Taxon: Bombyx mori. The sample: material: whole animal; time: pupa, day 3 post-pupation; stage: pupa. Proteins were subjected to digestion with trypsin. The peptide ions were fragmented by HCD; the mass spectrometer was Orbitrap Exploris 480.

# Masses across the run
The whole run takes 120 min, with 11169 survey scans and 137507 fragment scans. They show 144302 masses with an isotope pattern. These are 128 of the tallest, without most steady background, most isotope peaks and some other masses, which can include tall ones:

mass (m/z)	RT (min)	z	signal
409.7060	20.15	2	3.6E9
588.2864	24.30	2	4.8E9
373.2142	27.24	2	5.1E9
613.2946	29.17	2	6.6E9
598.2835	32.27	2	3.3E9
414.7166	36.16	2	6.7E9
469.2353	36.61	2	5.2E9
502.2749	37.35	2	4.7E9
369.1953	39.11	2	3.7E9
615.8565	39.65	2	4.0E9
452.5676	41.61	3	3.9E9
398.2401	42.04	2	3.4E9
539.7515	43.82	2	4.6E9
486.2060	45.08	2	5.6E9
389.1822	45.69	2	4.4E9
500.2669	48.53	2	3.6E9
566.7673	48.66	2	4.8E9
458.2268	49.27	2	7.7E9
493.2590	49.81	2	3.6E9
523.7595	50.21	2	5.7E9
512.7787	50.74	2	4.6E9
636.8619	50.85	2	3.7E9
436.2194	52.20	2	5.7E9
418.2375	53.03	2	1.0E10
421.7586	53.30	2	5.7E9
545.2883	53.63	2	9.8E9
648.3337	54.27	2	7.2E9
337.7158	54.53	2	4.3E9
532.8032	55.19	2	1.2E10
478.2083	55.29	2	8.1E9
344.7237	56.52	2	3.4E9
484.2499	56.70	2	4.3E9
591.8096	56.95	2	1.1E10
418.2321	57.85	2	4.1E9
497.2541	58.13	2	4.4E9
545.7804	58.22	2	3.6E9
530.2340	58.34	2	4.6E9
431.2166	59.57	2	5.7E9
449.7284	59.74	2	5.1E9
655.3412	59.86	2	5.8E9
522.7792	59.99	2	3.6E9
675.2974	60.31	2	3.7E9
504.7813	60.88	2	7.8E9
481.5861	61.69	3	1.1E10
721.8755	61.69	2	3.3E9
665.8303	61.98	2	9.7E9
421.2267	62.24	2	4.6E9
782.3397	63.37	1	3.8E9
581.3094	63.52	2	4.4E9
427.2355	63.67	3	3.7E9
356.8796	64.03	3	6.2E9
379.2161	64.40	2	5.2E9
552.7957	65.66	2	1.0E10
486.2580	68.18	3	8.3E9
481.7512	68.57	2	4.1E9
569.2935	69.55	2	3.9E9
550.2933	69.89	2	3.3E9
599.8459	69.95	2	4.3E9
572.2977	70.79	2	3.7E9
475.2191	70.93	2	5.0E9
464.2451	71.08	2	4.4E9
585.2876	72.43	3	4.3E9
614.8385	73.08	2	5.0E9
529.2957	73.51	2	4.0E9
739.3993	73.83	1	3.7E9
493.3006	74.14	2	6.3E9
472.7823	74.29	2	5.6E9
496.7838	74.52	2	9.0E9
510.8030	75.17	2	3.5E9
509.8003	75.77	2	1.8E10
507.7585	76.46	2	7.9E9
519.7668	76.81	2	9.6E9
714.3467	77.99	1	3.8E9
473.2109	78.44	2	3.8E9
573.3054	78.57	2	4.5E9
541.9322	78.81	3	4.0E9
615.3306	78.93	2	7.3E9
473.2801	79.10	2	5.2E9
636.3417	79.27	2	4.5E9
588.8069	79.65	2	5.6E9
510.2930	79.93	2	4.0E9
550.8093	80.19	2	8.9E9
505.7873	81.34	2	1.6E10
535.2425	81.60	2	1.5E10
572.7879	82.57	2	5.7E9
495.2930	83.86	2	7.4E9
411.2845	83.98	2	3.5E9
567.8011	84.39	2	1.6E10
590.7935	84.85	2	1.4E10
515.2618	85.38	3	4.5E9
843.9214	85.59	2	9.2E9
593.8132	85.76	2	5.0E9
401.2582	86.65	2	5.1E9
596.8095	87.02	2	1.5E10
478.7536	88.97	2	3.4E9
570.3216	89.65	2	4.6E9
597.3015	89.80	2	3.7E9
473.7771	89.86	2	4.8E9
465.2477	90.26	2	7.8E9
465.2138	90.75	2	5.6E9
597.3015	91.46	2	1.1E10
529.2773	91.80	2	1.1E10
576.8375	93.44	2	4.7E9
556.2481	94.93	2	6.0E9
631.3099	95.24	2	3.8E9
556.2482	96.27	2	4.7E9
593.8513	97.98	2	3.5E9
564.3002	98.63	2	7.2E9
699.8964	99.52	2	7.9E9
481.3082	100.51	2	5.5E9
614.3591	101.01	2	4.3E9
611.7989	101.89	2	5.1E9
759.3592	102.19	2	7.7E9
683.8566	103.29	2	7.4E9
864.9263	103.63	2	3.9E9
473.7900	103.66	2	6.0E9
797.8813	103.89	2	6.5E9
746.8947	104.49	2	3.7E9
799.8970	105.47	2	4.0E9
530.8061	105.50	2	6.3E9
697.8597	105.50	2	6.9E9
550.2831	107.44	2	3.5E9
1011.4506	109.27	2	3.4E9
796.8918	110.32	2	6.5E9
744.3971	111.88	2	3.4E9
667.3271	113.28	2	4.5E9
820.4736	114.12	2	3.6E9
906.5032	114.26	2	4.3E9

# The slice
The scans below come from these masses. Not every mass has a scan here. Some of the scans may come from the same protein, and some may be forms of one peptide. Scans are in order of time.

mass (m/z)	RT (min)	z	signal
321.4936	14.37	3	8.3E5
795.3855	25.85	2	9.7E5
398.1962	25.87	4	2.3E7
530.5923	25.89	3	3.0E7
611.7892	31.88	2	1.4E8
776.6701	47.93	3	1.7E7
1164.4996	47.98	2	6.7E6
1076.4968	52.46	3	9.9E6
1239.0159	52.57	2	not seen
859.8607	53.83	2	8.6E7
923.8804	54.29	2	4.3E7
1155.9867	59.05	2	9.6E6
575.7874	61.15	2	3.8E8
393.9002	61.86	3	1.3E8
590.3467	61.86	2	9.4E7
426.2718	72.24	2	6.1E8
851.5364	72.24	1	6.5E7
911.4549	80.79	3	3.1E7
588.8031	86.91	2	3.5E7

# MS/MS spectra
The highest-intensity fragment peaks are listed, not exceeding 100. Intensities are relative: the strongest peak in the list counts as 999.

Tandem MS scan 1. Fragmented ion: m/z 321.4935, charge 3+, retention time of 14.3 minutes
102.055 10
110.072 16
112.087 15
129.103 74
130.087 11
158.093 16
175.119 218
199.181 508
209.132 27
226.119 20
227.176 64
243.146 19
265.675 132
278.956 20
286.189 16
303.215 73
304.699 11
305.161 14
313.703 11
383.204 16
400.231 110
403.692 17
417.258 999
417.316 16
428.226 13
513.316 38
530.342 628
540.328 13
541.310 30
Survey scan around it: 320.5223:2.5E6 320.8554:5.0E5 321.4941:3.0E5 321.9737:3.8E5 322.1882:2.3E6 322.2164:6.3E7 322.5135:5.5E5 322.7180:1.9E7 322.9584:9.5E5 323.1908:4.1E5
Peptide: GVSGTDDRR
How sure: 0.40
Explained peaks: y1 (175.119), y7++ (403.692), y1-NH3 (158.093), b3-H2O (226.119), a2 (129.103), imm. R-NH3 (112.087)

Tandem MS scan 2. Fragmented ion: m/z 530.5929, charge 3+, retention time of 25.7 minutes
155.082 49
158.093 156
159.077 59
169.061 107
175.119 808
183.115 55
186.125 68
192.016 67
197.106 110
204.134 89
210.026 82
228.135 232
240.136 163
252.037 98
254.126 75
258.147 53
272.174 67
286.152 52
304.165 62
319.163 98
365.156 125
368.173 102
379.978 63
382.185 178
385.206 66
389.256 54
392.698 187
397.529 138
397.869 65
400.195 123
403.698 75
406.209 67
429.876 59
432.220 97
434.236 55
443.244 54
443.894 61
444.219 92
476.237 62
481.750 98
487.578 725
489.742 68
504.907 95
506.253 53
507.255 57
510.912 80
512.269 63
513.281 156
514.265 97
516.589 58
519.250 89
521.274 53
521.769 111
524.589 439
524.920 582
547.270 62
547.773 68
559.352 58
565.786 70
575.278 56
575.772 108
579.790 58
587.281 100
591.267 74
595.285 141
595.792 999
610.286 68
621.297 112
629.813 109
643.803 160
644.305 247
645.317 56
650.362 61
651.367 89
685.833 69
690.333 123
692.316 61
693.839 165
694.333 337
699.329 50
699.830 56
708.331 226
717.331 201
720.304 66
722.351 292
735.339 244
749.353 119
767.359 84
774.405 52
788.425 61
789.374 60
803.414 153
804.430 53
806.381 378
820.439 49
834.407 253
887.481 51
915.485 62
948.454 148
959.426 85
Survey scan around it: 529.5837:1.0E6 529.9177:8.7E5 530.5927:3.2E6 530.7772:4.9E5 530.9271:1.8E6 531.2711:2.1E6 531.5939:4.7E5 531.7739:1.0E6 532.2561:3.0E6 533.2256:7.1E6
Peptide: EGGRPMRPNYQER
How sure: 0.99
Explained peaks: y1 (175.119), y2 (304.165), y3 (432.220), y4 (595.285), y6 (806.381), y6++ (403.698), y7++ (481.750), y8++ (547.270), y9++ (595.792), y12+++ (487.578), b4 (400.195), b7++ (392.698), b11++ (643.803), b12++ (708.331), y1-NH3 (158.093), y2-H2O (286.152), y9-NH3++ (587.281), y11-NH3++ (693.839), y12-NH3++ (722.351), b2-H2O (169.061), b4-H2O (382.185), b6-H2O (610.286), b7-NH3 (767.359), b9-NH3++ (489.742), b12-H2O++ (699.329), a2 (159.077), precursor-H2O+++ (524.589), precursor-NH3+++ (524.920), y8++ iso1 (547.773), b11++ iso1 (644.305), b12-H2O++ iso1 (699.830)

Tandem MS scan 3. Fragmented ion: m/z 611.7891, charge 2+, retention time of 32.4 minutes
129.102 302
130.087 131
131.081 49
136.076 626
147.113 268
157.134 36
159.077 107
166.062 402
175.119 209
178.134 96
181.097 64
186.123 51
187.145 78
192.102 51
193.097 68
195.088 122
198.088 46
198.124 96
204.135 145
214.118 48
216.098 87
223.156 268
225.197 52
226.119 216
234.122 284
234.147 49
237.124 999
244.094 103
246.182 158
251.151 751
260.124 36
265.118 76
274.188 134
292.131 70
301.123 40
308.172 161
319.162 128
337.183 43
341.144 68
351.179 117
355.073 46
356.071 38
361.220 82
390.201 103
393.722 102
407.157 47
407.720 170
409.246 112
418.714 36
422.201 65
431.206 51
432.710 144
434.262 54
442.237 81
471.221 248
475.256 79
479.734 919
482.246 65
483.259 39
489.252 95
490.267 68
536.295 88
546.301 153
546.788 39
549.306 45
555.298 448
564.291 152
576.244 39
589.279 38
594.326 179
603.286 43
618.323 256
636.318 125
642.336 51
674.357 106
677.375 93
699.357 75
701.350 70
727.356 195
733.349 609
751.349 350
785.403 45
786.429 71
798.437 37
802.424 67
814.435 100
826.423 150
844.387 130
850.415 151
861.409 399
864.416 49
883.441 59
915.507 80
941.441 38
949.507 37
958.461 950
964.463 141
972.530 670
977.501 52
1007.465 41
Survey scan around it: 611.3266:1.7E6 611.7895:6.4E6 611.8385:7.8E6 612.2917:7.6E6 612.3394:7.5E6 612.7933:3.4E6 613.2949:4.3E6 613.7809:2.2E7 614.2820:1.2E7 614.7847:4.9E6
Peptide: TYPQDQESVR
How sure: 0.99
Explained peaks: y1 (175.119), y2 (274.188), y3 (361.220), y4 (490.267), y5 (618.323), y6 (733.349), y7 (861.409), y7++ (431.206), y8 (958.461), y8++ (479.734), b2 (265.118), y7-NH3 (844.387), y7-H2O++ (422.201), y8-NH3 (941.441), y8-NH3++ (471.221), a2 (237.124), int PQD (341.144), imm. Y (136.076)
Likely interfering peptide: LHGLQQHYVK, 2+, precursor 611.84. Ions: y1 (147.113), y2 (246.182), b2 (251.151), b3 (308.172), y3 (409.246), y4 (546.301), b6 (677.375), y6 (802.424), b7 (814.435), y7 (915.507), y8 (972.530), b8 (977.501)

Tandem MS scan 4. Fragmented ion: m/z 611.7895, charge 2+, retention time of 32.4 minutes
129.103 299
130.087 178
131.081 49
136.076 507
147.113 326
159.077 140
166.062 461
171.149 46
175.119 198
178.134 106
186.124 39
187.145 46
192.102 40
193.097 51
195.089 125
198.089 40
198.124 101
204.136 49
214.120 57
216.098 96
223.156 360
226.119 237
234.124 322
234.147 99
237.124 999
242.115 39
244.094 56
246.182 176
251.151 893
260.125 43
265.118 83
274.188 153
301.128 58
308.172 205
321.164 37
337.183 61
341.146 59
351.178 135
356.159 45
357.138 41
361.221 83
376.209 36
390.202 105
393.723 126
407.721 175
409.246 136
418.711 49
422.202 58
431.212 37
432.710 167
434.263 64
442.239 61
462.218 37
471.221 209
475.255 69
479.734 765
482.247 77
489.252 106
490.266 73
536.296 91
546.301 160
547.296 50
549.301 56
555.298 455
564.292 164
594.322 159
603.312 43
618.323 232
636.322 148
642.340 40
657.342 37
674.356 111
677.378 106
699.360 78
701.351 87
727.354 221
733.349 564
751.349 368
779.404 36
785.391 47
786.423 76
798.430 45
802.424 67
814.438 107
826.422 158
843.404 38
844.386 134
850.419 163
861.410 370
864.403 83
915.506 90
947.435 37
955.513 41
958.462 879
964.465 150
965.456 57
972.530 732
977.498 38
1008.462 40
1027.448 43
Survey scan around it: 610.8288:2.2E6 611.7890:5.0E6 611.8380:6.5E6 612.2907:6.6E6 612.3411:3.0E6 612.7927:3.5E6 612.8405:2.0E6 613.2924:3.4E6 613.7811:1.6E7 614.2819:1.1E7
The same precursor as scan 3 and at about the same time. Shared peaks include that scan's y3, y4, y5, y6, y7, y7++, y8 and y8++.
Peptide: TYPQDQESVR
How sure: 0.99
Explained peaks: y1 (175.119), y2 (274.188), y3 (361.221), y4 (490.266), y5 (618.323), y6 (733.349), y7 (861.410), y7++ (431.212), y8 (958.462), y8++ (479.734), b2 (265.118), y7-H2O (843.404), y7-NH3 (844.386), y7-H2O++ (422.202), y8-NH3++ (471.221), a2 (237.124), int PQD (341.146), imm. Y (136.076)
Likely interfering peptide: LHGLQQHYVK, 2+, precursor 611.84. Ions: y1 (147.113), y2 (246.182), b2 (251.151), b3 (308.172), y3 (409.246), y4 (546.301), b6 (677.378), y6 (802.424), b7 (814.438), y7 (915.506), y8 (972.530), b8 (977.498)

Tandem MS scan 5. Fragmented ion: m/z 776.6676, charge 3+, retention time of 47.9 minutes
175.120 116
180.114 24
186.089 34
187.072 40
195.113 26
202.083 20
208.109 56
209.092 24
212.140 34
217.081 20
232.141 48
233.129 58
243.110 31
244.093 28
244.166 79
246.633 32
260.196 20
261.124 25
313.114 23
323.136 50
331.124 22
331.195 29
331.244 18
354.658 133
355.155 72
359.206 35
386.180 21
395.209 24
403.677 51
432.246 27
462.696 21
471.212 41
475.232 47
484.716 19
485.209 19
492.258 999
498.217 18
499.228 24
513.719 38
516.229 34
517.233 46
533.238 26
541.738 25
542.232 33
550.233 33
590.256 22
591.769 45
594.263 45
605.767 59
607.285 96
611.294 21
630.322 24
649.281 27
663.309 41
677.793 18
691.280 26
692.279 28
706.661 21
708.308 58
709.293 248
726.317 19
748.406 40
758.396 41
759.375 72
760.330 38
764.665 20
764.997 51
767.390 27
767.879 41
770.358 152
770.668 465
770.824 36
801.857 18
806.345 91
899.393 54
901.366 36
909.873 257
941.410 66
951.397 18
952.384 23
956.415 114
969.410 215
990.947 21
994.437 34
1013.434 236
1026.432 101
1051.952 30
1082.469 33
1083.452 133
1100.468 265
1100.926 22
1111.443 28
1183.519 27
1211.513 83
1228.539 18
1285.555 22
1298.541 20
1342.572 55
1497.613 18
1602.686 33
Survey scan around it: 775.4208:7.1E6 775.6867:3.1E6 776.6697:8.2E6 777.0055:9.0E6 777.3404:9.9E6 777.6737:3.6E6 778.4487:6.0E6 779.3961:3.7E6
Peptide: QPDNRDPYGGQSGGEYDPYGR
How sure: 0.99
Explained peaks: y1 (175.120), y2 (232.141), y3 (395.209), y4 (492.258), y4++ (246.633), y5 (607.285), y6 (770.358), y7 (899.393), y8 (956.415), y9 (1013.434), y12 (1285.555), y13 (1342.572), y15 (1602.686), y15++ (801.857), y18++ (994.437), y19++ (1051.952), b5 (611.294), b6 (726.317), b10 (1100.468), b11 (1228.539), y4-NH3 (475.232), y5-NH3 (590.256), y9-H2O++ (498.217), b2-H2O (208.109), b2-NH3 (209.092), b3-H2O (323.136), b5-NH3 (594.263), b6-H2O (708.308), b6-NH3 (709.293), b6-H2O++ (354.658), b6-NH3++ (355.155), b7-NH3 (806.345), b7-NH3++ (403.677), b8-NH3 (969.410), b8-H2O++ (484.716), b8-NH3++ (485.209), b9-NH3 (1026.432), b9-NH3++ (513.719), b10-H2O (1082.469), b10-NH3 (1083.452), b10-H2O++ (541.738), b10-NH3++ (542.232), b11-NH3 (1211.513), b11-H2O++ (605.767), b12-NH3 (1298.541), b12-H2O++ (649.281), b13-H2O++ (677.793), b15-H2O++ (770.824), b17-H2O++ (909.873), precursor-H2O+++ (770.668), int GQ (186.089), int GE (187.072), int SGG (202.083), int PY-CO (233.129), int GGQ (243.110), int GGE (244.093), int PY (261.124), int SGGE (331.124), int DNR (386.180)

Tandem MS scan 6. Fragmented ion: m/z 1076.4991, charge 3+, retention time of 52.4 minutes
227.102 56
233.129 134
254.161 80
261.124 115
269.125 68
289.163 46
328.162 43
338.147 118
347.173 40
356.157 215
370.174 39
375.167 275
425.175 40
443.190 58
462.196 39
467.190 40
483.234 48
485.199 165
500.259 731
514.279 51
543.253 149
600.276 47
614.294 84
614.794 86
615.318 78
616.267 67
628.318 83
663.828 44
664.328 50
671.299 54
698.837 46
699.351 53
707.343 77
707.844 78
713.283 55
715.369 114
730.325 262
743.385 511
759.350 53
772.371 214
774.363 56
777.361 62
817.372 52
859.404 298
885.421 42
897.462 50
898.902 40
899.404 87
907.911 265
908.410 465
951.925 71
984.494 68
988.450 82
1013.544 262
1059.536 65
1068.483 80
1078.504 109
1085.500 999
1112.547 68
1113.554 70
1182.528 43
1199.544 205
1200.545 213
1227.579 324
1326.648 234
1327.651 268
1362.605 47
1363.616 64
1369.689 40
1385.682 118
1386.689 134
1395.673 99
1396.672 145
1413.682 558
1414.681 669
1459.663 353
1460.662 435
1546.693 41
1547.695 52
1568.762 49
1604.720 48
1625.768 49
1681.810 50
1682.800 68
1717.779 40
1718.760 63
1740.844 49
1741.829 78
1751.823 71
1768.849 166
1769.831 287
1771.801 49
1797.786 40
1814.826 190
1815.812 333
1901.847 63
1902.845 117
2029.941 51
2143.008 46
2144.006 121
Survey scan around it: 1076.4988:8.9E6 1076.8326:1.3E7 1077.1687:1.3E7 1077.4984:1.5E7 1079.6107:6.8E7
Peptide: RPPYTQPGSQDVSPGGGSPYNPESGSQPNNR
How sure: 0.99
Explained peaks: y2 (289.163), y4 (500.259), y5 (628.318), y7 (772.371), y8 (859.404), y9 (988.450), y10 (1085.500), y10++ (543.253), y11 (1199.544), y11++ (600.276), y12 (1362.605), y13 (1459.663), y14 (1546.693), y18 (1814.826), y18++ (907.911), y19 (1901.847), b2 (254.161), b4 (514.279), b6 (743.385), b8 (897.462), b9 (984.494), b10 (1112.547), b11 (1227.579), b11++ (614.294), b12 (1326.648), b12++ (663.828), b13 (1413.682), b13++ (707.343), b17 (1681.810), b21 (2143.008), y4-NH3 (483.234), y10-NH3 (1068.483), y11-NH3 (1182.528), y18-NH3 (1797.786), y18-H2O++ (898.902), y18-NH3++ (899.404), b13-H2O (1395.673), b13-NH3++ (698.837), a13 (1385.682), int PE (227.102), int PY-CO (233.129), int PY (261.124), int PGGG (269.125), int PGGGS (356.157), int QPGS (370.174), int PYN (375.167), int SPYN (462.196), int PGSQD (485.199), b11++ iso1 (614.794), b12++ iso1 (664.328), b13++ iso1 (707.844), y18++ iso1 (908.410), b10 iso1 (1113.554), y11 iso1 (1200.545), b12 iso1 (1327.651), y12 iso1 (1363.616), a13 iso1 (1386.689), b13-H2O iso1 (1396.672), b13 iso1 (1414.681), y13 iso1 (1460.662), y14 iso1 (1547.695), b17 iso1 (1682.800), y19 iso1 (1902.845)

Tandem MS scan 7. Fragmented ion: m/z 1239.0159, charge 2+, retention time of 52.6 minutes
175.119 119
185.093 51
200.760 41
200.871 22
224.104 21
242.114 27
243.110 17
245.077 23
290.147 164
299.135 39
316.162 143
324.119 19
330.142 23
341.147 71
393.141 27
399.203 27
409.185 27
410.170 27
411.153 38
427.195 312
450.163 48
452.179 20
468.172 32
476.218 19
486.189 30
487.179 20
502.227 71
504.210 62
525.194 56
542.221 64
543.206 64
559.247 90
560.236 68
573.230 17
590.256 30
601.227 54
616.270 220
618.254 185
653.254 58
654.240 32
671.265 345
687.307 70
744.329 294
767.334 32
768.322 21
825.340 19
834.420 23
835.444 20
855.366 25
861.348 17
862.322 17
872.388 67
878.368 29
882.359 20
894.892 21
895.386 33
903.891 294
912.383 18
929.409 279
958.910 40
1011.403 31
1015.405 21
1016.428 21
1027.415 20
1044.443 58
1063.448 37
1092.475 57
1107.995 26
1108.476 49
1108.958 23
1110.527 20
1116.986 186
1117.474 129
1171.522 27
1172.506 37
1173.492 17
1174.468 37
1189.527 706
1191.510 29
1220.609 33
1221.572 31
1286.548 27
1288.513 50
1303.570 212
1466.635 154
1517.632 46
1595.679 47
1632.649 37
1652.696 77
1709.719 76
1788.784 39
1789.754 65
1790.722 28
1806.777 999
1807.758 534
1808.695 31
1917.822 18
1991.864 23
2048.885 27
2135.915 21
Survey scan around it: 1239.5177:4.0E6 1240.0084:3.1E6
Peptide: EDPSGGQPGGEYNPYGQGAGGPDDR
How sure: 0.99
Explained peaks: y1 (175.119), y2 (290.147), y4 (502.227), y5 (559.247), y6 (616.270), y7 (687.307), y8 (744.329), y9 (872.388), y10 (929.409), y11 (1092.475), y12 (1189.527), y13 (1303.570), y14 (1466.635), y15 (1595.679), y16 (1652.696), y17 (1709.719), y17++ (855.366), y18 (1806.777), y18++ (903.891), y20 (1991.864), y21 (2048.885), y22 (2135.915), y23++ (1116.986), b2 (245.077), b5 (486.189), b6 (543.206), b7 (671.265), b8 (768.322), b9 (825.340), b10 (882.359), b11 (1011.403), b12 (1174.468), b13 (1288.513), b18 (1790.722), y5-NH3 (542.221), y10-NH3 (912.383), y12-H2O (1171.522), y12-NH3 (1172.506), y13-NH3 (1286.548), y18-NH3 (1789.754), y18-H2O++ (894.892), y19-NH3 (1917.822), y19-H2O++ (958.910), y21-NH3++ (1016.428), y23-NH3++ (1108.476), b3-H2O (324.119), b4-H2O (411.153), b5-H2O (468.172), b6-H2O (525.194), b7-H2O (653.254), b7-NH3 (654.240), int PS (185.093), int PSG-H2O (224.104), int PSG (242.114), int GGQ (243.110), int PSGG (299.135), int SGGQ (330.142), int PGGE (341.147), int PSGGQ (427.195), int EYNP (504.210), int PGGEYN (618.254), y18-H2O++ iso1 (895.386)

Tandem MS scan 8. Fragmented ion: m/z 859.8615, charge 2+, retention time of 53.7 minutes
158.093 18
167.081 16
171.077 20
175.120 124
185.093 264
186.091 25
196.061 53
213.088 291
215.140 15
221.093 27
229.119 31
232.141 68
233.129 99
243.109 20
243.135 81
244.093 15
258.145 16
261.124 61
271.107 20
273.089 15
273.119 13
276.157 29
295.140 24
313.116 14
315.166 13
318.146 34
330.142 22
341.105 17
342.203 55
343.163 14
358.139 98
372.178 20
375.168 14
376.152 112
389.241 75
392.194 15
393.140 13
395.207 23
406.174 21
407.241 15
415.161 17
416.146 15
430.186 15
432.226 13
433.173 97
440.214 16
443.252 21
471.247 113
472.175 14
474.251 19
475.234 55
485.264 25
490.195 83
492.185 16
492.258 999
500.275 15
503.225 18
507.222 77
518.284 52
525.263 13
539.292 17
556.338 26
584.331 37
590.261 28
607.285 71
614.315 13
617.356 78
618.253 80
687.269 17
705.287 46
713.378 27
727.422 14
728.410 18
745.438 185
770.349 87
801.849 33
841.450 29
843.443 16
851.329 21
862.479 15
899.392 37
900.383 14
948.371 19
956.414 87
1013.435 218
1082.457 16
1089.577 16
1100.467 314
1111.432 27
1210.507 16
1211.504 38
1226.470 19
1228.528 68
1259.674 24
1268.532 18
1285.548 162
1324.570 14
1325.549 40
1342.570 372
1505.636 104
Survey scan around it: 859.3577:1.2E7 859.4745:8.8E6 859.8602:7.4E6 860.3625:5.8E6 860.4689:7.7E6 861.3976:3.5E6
Peptide: DPYGGQSGGEYDPYGR via the M+1 peak
How sure: 0.99
Explained peaks: y1 (175.120), y2 (232.141), y3 (395.207), y4 (492.258), y5 (607.285), y6 (770.349), y7 (899.392), y8 (956.414), y9 (1013.435), y9++ (507.222), y10 (1100.467), y11 (1228.528), y12 (1285.548), y13 (1342.570), y14 (1505.636), y15++ (801.849), b2 (213.088), b3 (376.152), b4 (433.173), b5 (490.195), b6 (618.253), b7 (705.287), b10 (948.371), b11 (1111.432), b12 (1226.470), y1-NH3 (158.093), y4-H2O (474.251), y4-NH3 (475.234), y5-NH3 (590.261), y10-H2O (1082.457), y11-H2O (1210.507), y11-NH3 (1211.504), y12-NH3 (1268.532), y13-H2O (1324.570), y13-NH3 (1325.549), b3-H2O (358.139), b4-H2O (415.161), a2 (185.093), int YG (221.093), int PY-CO (233.129), int GGQ (243.109), int GGE (244.093), int PY (261.124), int GQS (273.119), int PYG (318.146), int GGQS (330.142), int PYGG (375.168), int YGGQ (406.174), int PYGGQ (503.225)

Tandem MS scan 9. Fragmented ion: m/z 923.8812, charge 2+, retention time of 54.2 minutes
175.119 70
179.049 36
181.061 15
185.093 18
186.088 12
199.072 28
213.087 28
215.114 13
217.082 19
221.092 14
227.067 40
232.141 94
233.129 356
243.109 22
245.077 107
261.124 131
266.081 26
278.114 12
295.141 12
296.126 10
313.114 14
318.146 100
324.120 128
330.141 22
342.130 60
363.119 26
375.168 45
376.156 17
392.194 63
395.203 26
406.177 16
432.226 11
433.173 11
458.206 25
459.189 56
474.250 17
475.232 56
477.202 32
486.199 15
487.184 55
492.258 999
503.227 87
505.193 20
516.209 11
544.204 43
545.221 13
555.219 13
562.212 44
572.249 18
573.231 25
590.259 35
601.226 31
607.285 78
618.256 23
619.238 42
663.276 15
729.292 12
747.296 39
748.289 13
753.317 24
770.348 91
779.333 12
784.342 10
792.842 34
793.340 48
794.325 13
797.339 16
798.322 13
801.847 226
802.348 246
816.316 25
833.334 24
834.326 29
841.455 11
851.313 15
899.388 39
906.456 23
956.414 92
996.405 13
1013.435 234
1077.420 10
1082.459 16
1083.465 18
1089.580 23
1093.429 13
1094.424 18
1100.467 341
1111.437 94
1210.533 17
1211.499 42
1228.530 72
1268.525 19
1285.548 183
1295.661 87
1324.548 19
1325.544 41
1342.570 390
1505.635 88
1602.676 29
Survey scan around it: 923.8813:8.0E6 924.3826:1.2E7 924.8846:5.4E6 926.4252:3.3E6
Peptide: EDPYGGQSGGEYDPYGR
How sure: 0.99
Explained peaks: y1 (175.119), y2 (232.141), y3 (395.203), y4 (492.258), y5 (607.285), y6 (770.348), y7 (899.388), y8 (956.414), y9 (1013.435), y10 (1100.467), y11 (1228.530), y12 (1285.548), y13 (1342.570), y14 (1505.635), y14++ (753.317), y15 (1602.676), y15++ (801.847), b2 (245.077), b3 (342.130), b4 (505.193), b5 (562.212), b6 (619.238), b7 (747.296), b8 (834.326), b11 (1077.420), y2-NH3 (215.114), y4-H2O (474.250), y4-NH3 (475.232), y5-NH3 (590.259), y9-NH3 (996.405), y10-H2O (1082.459), y11-NH3 (1211.499), y12-NH3 (1268.525), y13-H2O (1324.548), y13-NH3 (1325.544), y13-NH3++ (663.276), y15-H2O++ (792.842), y15-NH3++ (793.340), b2-H2O (227.067), b3-H2O (324.120), b4-H2O (487.184), b5-H2O (544.204), b6-H2O (601.226), b7-H2O (729.292), b8-H2O (816.316), a2 (217.082), a4 (477.202), int DP-CO (185.093), int GQ (186.088), int DP (213.087), int YG (221.092), int PY-CO (233.129), int GGQ (243.109), int PY (261.124), int YGG (278.114), int PYG (318.146), int GGQS (330.141), int PYGG (375.168), int DPYG (433.173), int PYGGQ (503.227), y15++ iso1 (802.348), y10-H2O iso1 (1083.465)

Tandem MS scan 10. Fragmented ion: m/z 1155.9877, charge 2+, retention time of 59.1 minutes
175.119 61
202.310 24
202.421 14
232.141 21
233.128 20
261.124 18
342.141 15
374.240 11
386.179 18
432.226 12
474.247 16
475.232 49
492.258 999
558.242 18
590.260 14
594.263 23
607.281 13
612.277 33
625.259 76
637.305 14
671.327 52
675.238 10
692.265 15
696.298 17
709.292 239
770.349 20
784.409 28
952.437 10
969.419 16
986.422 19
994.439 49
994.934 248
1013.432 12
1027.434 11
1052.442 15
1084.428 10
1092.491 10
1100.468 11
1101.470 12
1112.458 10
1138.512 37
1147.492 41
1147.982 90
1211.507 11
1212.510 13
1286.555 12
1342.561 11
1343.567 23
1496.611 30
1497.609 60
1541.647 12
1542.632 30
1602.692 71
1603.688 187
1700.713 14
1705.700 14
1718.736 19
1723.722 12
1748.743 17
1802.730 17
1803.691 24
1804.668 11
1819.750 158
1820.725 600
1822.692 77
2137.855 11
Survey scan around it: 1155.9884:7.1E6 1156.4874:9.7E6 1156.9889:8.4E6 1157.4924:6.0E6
Compared with scan 5, this peptide measures about 17.02 Da lighter. Recurring here: that scan's y2, y4, y5, y6, y9, y13, y15 and y18++. Shifted by that mass: that scan's b5 to 594.263, b6 to 709.292, b11 to 1211.507.
Peptide: (pyro)-QPDNRDPYGGQSGGEYDPYGR
How sure: 0.99
Explained peaks: y1 (175.119), y2 (232.141), y4 (492.258), y5 (607.281), y6 (770.349), y9 (1013.432), y10 (1100.468), y13 (1342.561), y15 (1602.692), y18++ (994.439), b5 (594.263), b6 (709.292), b8 (969.419), b11 (1211.507), b15 (1541.647), b17 (1819.750), y4-H2O (474.247), y4-NH3 (475.232), y5-NH3 (590.260), y16-NH3 (1700.713), b6-NH3 (692.265), precursor-NH3++ (1147.492), int PY-CO (233.128), int PY (261.124), int DNR (386.179), y10 iso1 (1101.470), b11 iso1 (1212.510)

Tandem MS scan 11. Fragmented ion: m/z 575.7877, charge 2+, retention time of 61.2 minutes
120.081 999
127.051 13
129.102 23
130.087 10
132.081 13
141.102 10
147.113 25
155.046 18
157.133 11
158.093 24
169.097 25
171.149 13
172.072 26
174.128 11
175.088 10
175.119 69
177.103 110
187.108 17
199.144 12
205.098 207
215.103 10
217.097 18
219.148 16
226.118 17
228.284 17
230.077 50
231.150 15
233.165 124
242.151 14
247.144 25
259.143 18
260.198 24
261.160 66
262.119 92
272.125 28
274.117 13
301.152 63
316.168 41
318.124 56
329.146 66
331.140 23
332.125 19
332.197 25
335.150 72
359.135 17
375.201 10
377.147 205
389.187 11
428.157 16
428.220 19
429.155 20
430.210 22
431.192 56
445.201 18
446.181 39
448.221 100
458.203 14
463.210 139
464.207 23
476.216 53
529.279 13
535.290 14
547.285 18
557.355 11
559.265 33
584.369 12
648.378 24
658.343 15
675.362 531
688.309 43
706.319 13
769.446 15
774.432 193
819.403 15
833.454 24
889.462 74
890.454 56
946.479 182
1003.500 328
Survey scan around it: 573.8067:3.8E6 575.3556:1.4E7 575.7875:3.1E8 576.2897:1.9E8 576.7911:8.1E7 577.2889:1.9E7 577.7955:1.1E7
Peptide: FGGDVVLQC(cam)R
How sure: 0.99
Explained peaks: y1 (175.119), y2 (335.150), y3 (463.210), y5 (675.362), y6 (774.432), y7 (889.462), y8 (946.479), y9 (1003.500), b2 (205.098), b3 (262.119), b4 (377.147), b5 (476.216), y1-NH3 (158.093), y2-NH3 (318.124), y3-H2O (445.201), y3-NH3 (446.181), y4-NH3 (559.265), y5-NH3 (658.343), b4-H2O (359.135), b5-H2O (458.203), a2 (177.103), a5 (448.221), int VV-CO (171.149), int DV-CO (187.108), int VV (199.144), int DV (215.103), int GGD (230.077), int LQ (242.151), int GDV (272.125), int GGDV (329.146), imm. F (120.081)

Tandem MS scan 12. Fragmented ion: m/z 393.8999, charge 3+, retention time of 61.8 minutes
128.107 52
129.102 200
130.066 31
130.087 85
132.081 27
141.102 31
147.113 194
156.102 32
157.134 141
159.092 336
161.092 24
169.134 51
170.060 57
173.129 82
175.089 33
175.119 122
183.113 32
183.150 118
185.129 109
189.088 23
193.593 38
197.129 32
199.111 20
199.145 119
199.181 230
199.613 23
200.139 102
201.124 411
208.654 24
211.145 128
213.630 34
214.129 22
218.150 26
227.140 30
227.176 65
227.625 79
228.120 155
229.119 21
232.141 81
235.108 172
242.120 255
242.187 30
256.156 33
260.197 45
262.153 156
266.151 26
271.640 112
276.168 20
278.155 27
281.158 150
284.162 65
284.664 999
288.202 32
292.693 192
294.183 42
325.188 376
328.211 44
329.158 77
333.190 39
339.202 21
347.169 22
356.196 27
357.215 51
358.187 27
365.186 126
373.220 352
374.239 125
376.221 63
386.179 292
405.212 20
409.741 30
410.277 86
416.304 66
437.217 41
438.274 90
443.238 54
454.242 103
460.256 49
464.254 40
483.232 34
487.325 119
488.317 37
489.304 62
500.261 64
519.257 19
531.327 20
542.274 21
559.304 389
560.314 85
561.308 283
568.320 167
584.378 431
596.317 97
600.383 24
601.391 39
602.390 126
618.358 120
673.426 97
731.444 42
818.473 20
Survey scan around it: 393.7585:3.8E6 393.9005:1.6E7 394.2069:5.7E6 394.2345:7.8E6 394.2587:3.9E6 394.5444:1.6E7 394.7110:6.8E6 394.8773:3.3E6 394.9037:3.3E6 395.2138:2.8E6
Peptide: GDRGPIPLNIK
How sure: 0.99
Explained peaks: y1 (147.113), y2 (260.197), y3 (374.239), y4 (487.325), y5 (584.378), y5++ (292.693), b3 (329.158), b4 (386.179), b4++ (193.593), b5 (483.232), b5++ (242.120), b6 (596.317), y1-H2O (129.102), y1-NH3 (130.087), y2-H2O (242.187), y3-NH3 (357.215), a4 (358.187), a6 (568.320)
Likely interfering peptide: LALLGTAK, 2+, precursor 393.76. Ions: b2 (185.129), y2 (218.150), y4 (376.221), y5 (489.304), y6 (602.390), y7 (673.426)

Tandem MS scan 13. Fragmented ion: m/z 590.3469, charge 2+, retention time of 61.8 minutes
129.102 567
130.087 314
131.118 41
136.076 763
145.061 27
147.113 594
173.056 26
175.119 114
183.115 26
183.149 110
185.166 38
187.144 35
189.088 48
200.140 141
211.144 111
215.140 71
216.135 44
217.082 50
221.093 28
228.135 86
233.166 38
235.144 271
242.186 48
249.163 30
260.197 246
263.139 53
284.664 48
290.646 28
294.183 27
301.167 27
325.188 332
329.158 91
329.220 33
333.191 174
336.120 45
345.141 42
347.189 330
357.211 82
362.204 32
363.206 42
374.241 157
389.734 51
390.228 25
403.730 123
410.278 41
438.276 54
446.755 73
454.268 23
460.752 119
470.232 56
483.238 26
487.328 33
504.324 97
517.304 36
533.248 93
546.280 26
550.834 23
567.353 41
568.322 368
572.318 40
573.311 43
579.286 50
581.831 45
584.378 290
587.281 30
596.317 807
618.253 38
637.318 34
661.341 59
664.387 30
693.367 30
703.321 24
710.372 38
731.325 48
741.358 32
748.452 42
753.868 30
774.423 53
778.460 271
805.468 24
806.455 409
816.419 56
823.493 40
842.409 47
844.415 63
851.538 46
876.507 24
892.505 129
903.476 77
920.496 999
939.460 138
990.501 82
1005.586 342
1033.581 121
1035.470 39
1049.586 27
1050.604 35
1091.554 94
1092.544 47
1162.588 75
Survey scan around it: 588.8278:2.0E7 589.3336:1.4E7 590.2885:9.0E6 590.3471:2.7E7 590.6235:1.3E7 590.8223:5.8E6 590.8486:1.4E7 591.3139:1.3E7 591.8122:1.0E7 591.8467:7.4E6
The same neutral mass as scan 12, at another charge and at about the same time. Recurring here: scan 12's b3, b6, y1, y2, y3, y4 and y5.
Peptide: GDRGPIPLNIK
How sure: 0.99
Explained peaks: y1 (147.113), y2 (260.197), y3 (374.241), y4 (487.328), y5 (584.378), y8 (851.538), y9++ (504.324), b2 (173.056), b3 (329.158), b6 (596.317), b7 (693.367), b7++ (347.189), b8 (806.455), b8++ (403.730), b9 (920.496), b9++ (460.752), b10 (1033.581), y1-H2O (129.102), y1-NH3 (130.087), y2-H2O (242.186), y3-NH3 (357.211), y5-NH3 (567.353), b6-NH3 (579.286), b9-NH3 (903.476), a2 (145.061), a6 (568.322), a8 (778.460), a9 (892.505), a10 (1005.586), precursor-NH3++ (581.831), int PI-CO (183.149), int LN-CO (200.140), int PI (211.144), int LN (228.135), int PLN (325.188)

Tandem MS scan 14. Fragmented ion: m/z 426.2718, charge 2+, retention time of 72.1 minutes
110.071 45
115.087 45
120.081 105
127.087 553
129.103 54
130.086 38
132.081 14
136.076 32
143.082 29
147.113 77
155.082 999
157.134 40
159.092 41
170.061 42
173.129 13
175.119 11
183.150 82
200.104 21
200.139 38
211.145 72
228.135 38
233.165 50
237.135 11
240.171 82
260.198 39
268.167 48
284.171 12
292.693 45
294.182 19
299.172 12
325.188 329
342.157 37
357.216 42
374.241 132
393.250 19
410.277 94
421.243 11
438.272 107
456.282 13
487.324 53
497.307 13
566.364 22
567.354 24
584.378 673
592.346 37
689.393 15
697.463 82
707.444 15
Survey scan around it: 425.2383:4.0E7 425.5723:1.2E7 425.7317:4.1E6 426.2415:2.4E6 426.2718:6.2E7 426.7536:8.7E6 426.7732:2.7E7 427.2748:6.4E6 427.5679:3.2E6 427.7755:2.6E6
Relative to scan 12, the neutral mass is about 328.15 Da lighter. Shared peaks include that scan's y1, y2, y3, y4, y5 and y5++. Shifted by that mass: scan 12's b5 to 155.082 (b2 here), b6 to 268.167 (b3 here).
Peptide: GPIPLNIK
How sure: 0.99
Explained peaks: y1 (147.113), y2 (260.198), y3 (374.241), y4 (487.324), y5 (584.378), y5++ (292.693), y6 (697.463), b2 (155.082), b3 (268.167), b6 (592.346), y1-H2O (129.103), y1-NH3 (130.086), y3-NH3 (357.216), y5-NH3 (567.354), a2 (127.087), a3 (240.171), int PI-CO (183.150), int LN-CO (200.139), int PI (211.145), int LN (228.135), int PLN (325.188), int IPLN (438.272)

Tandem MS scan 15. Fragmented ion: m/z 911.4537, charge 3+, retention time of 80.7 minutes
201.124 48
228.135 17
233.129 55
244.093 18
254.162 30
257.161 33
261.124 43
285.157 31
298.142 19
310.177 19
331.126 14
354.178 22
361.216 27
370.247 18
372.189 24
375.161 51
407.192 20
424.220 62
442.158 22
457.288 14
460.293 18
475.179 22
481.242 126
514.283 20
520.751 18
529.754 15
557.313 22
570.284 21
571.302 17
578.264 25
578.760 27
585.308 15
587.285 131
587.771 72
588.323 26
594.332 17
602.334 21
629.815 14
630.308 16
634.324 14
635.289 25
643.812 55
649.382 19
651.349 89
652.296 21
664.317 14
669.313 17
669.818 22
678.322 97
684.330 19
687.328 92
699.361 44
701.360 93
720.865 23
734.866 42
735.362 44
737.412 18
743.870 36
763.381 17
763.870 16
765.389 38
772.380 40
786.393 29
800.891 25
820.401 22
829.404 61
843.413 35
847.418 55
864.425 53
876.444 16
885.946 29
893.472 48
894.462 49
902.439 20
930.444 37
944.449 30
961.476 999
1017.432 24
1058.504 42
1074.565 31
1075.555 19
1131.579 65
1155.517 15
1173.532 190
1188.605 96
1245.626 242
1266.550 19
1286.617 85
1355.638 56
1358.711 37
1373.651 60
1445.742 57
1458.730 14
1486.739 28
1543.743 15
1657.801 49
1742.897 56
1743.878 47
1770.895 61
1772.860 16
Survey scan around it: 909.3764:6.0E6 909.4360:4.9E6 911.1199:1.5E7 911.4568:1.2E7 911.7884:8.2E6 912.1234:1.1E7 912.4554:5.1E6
Peptide: RPPYGQSGSQDISLGGGIPYNPESVR via the M+1 peak
How sure: 0.99
Explained peaks: y3 (361.216), y6 (701.360), y7 (864.425), y8 (961.476), y8++ (481.242), y9 (1074.565), y10 (1131.579), y11 (1188.605), y12 (1245.626), y13 (1358.711), y14 (1445.742), b2 (254.162), b4 (514.283), b5 (571.302), b6 (699.361), b7 (786.393), b8 (843.413), b9 (930.444), b10 (1058.504), b10++ (529.754), b11 (1173.532), b12 (1286.617), b12++ (643.812), b13 (1373.651), b13++ (687.328), b14 (1486.739), b14++ (743.870), b15 (1543.743), b15++ (772.380), b16++ (800.891), b17 (1657.801), b17++ (829.404), b18 (1770.895), b18++ (885.946), y2-NH3 (257.161), y5-H2O++ (285.157), y6-NH3 (684.330), y8-NH3 (944.449), b10-H2O++ (520.751), b11-H2O (1155.517), b11-H2O++ (578.264), b11-NH3++ (578.760), b13-H2O (1355.638), b13-H2O++ (678.322), b14-H2O++ (734.866), b14-NH3++ (735.362), b15-H2O++ (763.381), b15-NH3++ (763.870), b17-H2O++ (820.401), a14 (1458.730), a18 (1742.897), int IS (201.124), int LGG (228.135), int PY-CO (233.129), int QD (244.093), int PY (261.124), int SQD (331.126)

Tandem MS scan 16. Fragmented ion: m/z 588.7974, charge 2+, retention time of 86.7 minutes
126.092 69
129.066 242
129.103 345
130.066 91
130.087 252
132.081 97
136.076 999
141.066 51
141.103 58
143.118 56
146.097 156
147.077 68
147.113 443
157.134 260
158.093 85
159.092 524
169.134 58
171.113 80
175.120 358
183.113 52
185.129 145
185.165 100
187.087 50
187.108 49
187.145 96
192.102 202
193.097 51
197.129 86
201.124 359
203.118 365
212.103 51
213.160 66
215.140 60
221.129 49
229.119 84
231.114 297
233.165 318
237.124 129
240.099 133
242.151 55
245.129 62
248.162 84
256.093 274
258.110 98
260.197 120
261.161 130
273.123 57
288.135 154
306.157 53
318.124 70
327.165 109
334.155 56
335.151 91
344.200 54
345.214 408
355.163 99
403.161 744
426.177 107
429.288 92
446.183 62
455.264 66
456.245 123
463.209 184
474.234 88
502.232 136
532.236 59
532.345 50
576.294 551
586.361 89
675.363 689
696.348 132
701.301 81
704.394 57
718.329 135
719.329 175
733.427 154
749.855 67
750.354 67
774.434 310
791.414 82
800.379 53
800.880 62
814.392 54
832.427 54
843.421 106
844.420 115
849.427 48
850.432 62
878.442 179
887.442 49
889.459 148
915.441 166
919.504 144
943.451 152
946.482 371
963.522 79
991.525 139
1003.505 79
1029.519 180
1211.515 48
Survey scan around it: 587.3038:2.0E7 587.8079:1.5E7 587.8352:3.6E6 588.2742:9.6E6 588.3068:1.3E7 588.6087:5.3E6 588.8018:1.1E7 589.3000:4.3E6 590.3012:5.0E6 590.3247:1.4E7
Compared with scan 11, this peptide measures about 26.02 Da heavier. Recurring here: that scan's y1, y2, y3, y5, y6, y7, y8 and y9. Moved by the same mass: that scan's b2 to 231.114, b3 to 288.135, b4 to 403.161, b5 to 502.232.
Peptide: (+26)-FGGDVVLQC(cam)R
How sure: 0.85
Explained peaks: y1 (175.120), y2 (335.151), y3 (463.209), y4 (576.294), y5 (675.363), y6 (774.434), y7 (889.459), y8 (946.482), y9 (1003.505), b2 (231.114), b3 (288.135), b4 (403.161), b5 (502.232), y1-NH3 (158.093), y2-NH3 (318.124), y3-NH3 (446.183), a1 (146.097), a2 (203.118), a5 (474.234)

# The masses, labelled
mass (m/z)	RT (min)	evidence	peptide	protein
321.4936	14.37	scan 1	GVSGTDDRR (only a guess)	Hemolin (A0A8R2R804), if the peptide is right
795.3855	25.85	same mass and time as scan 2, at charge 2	EGGRPMRPNYQER	Hemolin (A0A8R2R804)
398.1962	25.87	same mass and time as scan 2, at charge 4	EGGRPMRPNYQER	Hemolin (A0A8R2R804)
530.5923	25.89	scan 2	EGGRPMRPNYQER	Hemolin (A0A8R2R804)
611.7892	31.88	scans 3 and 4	TYPQDQESVR	Hemolin (A0A8R2R804)
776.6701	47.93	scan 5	QPDNRDPYGGQSGGEYDPYGR	Hemolin (A0A8R2R804)
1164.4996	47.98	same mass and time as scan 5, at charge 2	QPDNRDPYGGQSGGEYDPYGR	Hemolin (A0A8R2R804)
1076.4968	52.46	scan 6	RPPYTQPGSQDVSPGGGSPYNPESGSQPNNR	Hemolin (A0A8R2R804)
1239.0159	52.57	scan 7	EDPSGGQPGGEYNPYGQGAGGPDDR	Hemolin (A0A8R2R804)
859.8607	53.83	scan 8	DPYGGQSGGEYDPYGR via the M+1 peak	Hemolin (A0A8R2R804)
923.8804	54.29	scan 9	EDPYGGQSGGEYDPYGR	Hemolin (A0A8R2R804)
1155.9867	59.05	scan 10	(pyro)-QPDNRDPYGGQSGGEYDPYGR	Hemolin (A0A8R2R804)
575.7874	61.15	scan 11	FGGDVVLQC(cam)R	Hemolin (A0A8R2R804)
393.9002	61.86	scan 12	GDRGPIPLNIK	Hemolin (A0A8R2R804)
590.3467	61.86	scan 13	GDRGPIPLNIK	Hemolin (A0A8R2R804)
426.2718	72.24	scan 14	GPIPLNIK	Hemolin (A0A8R2R804)
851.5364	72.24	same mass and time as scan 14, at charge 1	GPIPLNIK	Hemolin (A0A8R2R804)
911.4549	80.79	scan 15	RPPYGQSGSQDISLGGGIPYNPESVR via the M+1 peak	Hemolin (A0A8R2R804)
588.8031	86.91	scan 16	(+26)-FGGDVVLQC(cam)R	Hemolin (A0A8R2R804)

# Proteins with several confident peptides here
- Scans 2, 3, 4, 5, 6, 7, 8, 9, 10, 11, 12, 13, 14, 15 and 16: 11 peptides of Hemolin (A0A8R2R804). These scans cover residues 887-959, 968-1014, 1071-1091, 1095-1104 and 1118-1130 of its 4228 residues. Scan 1 may belong here too.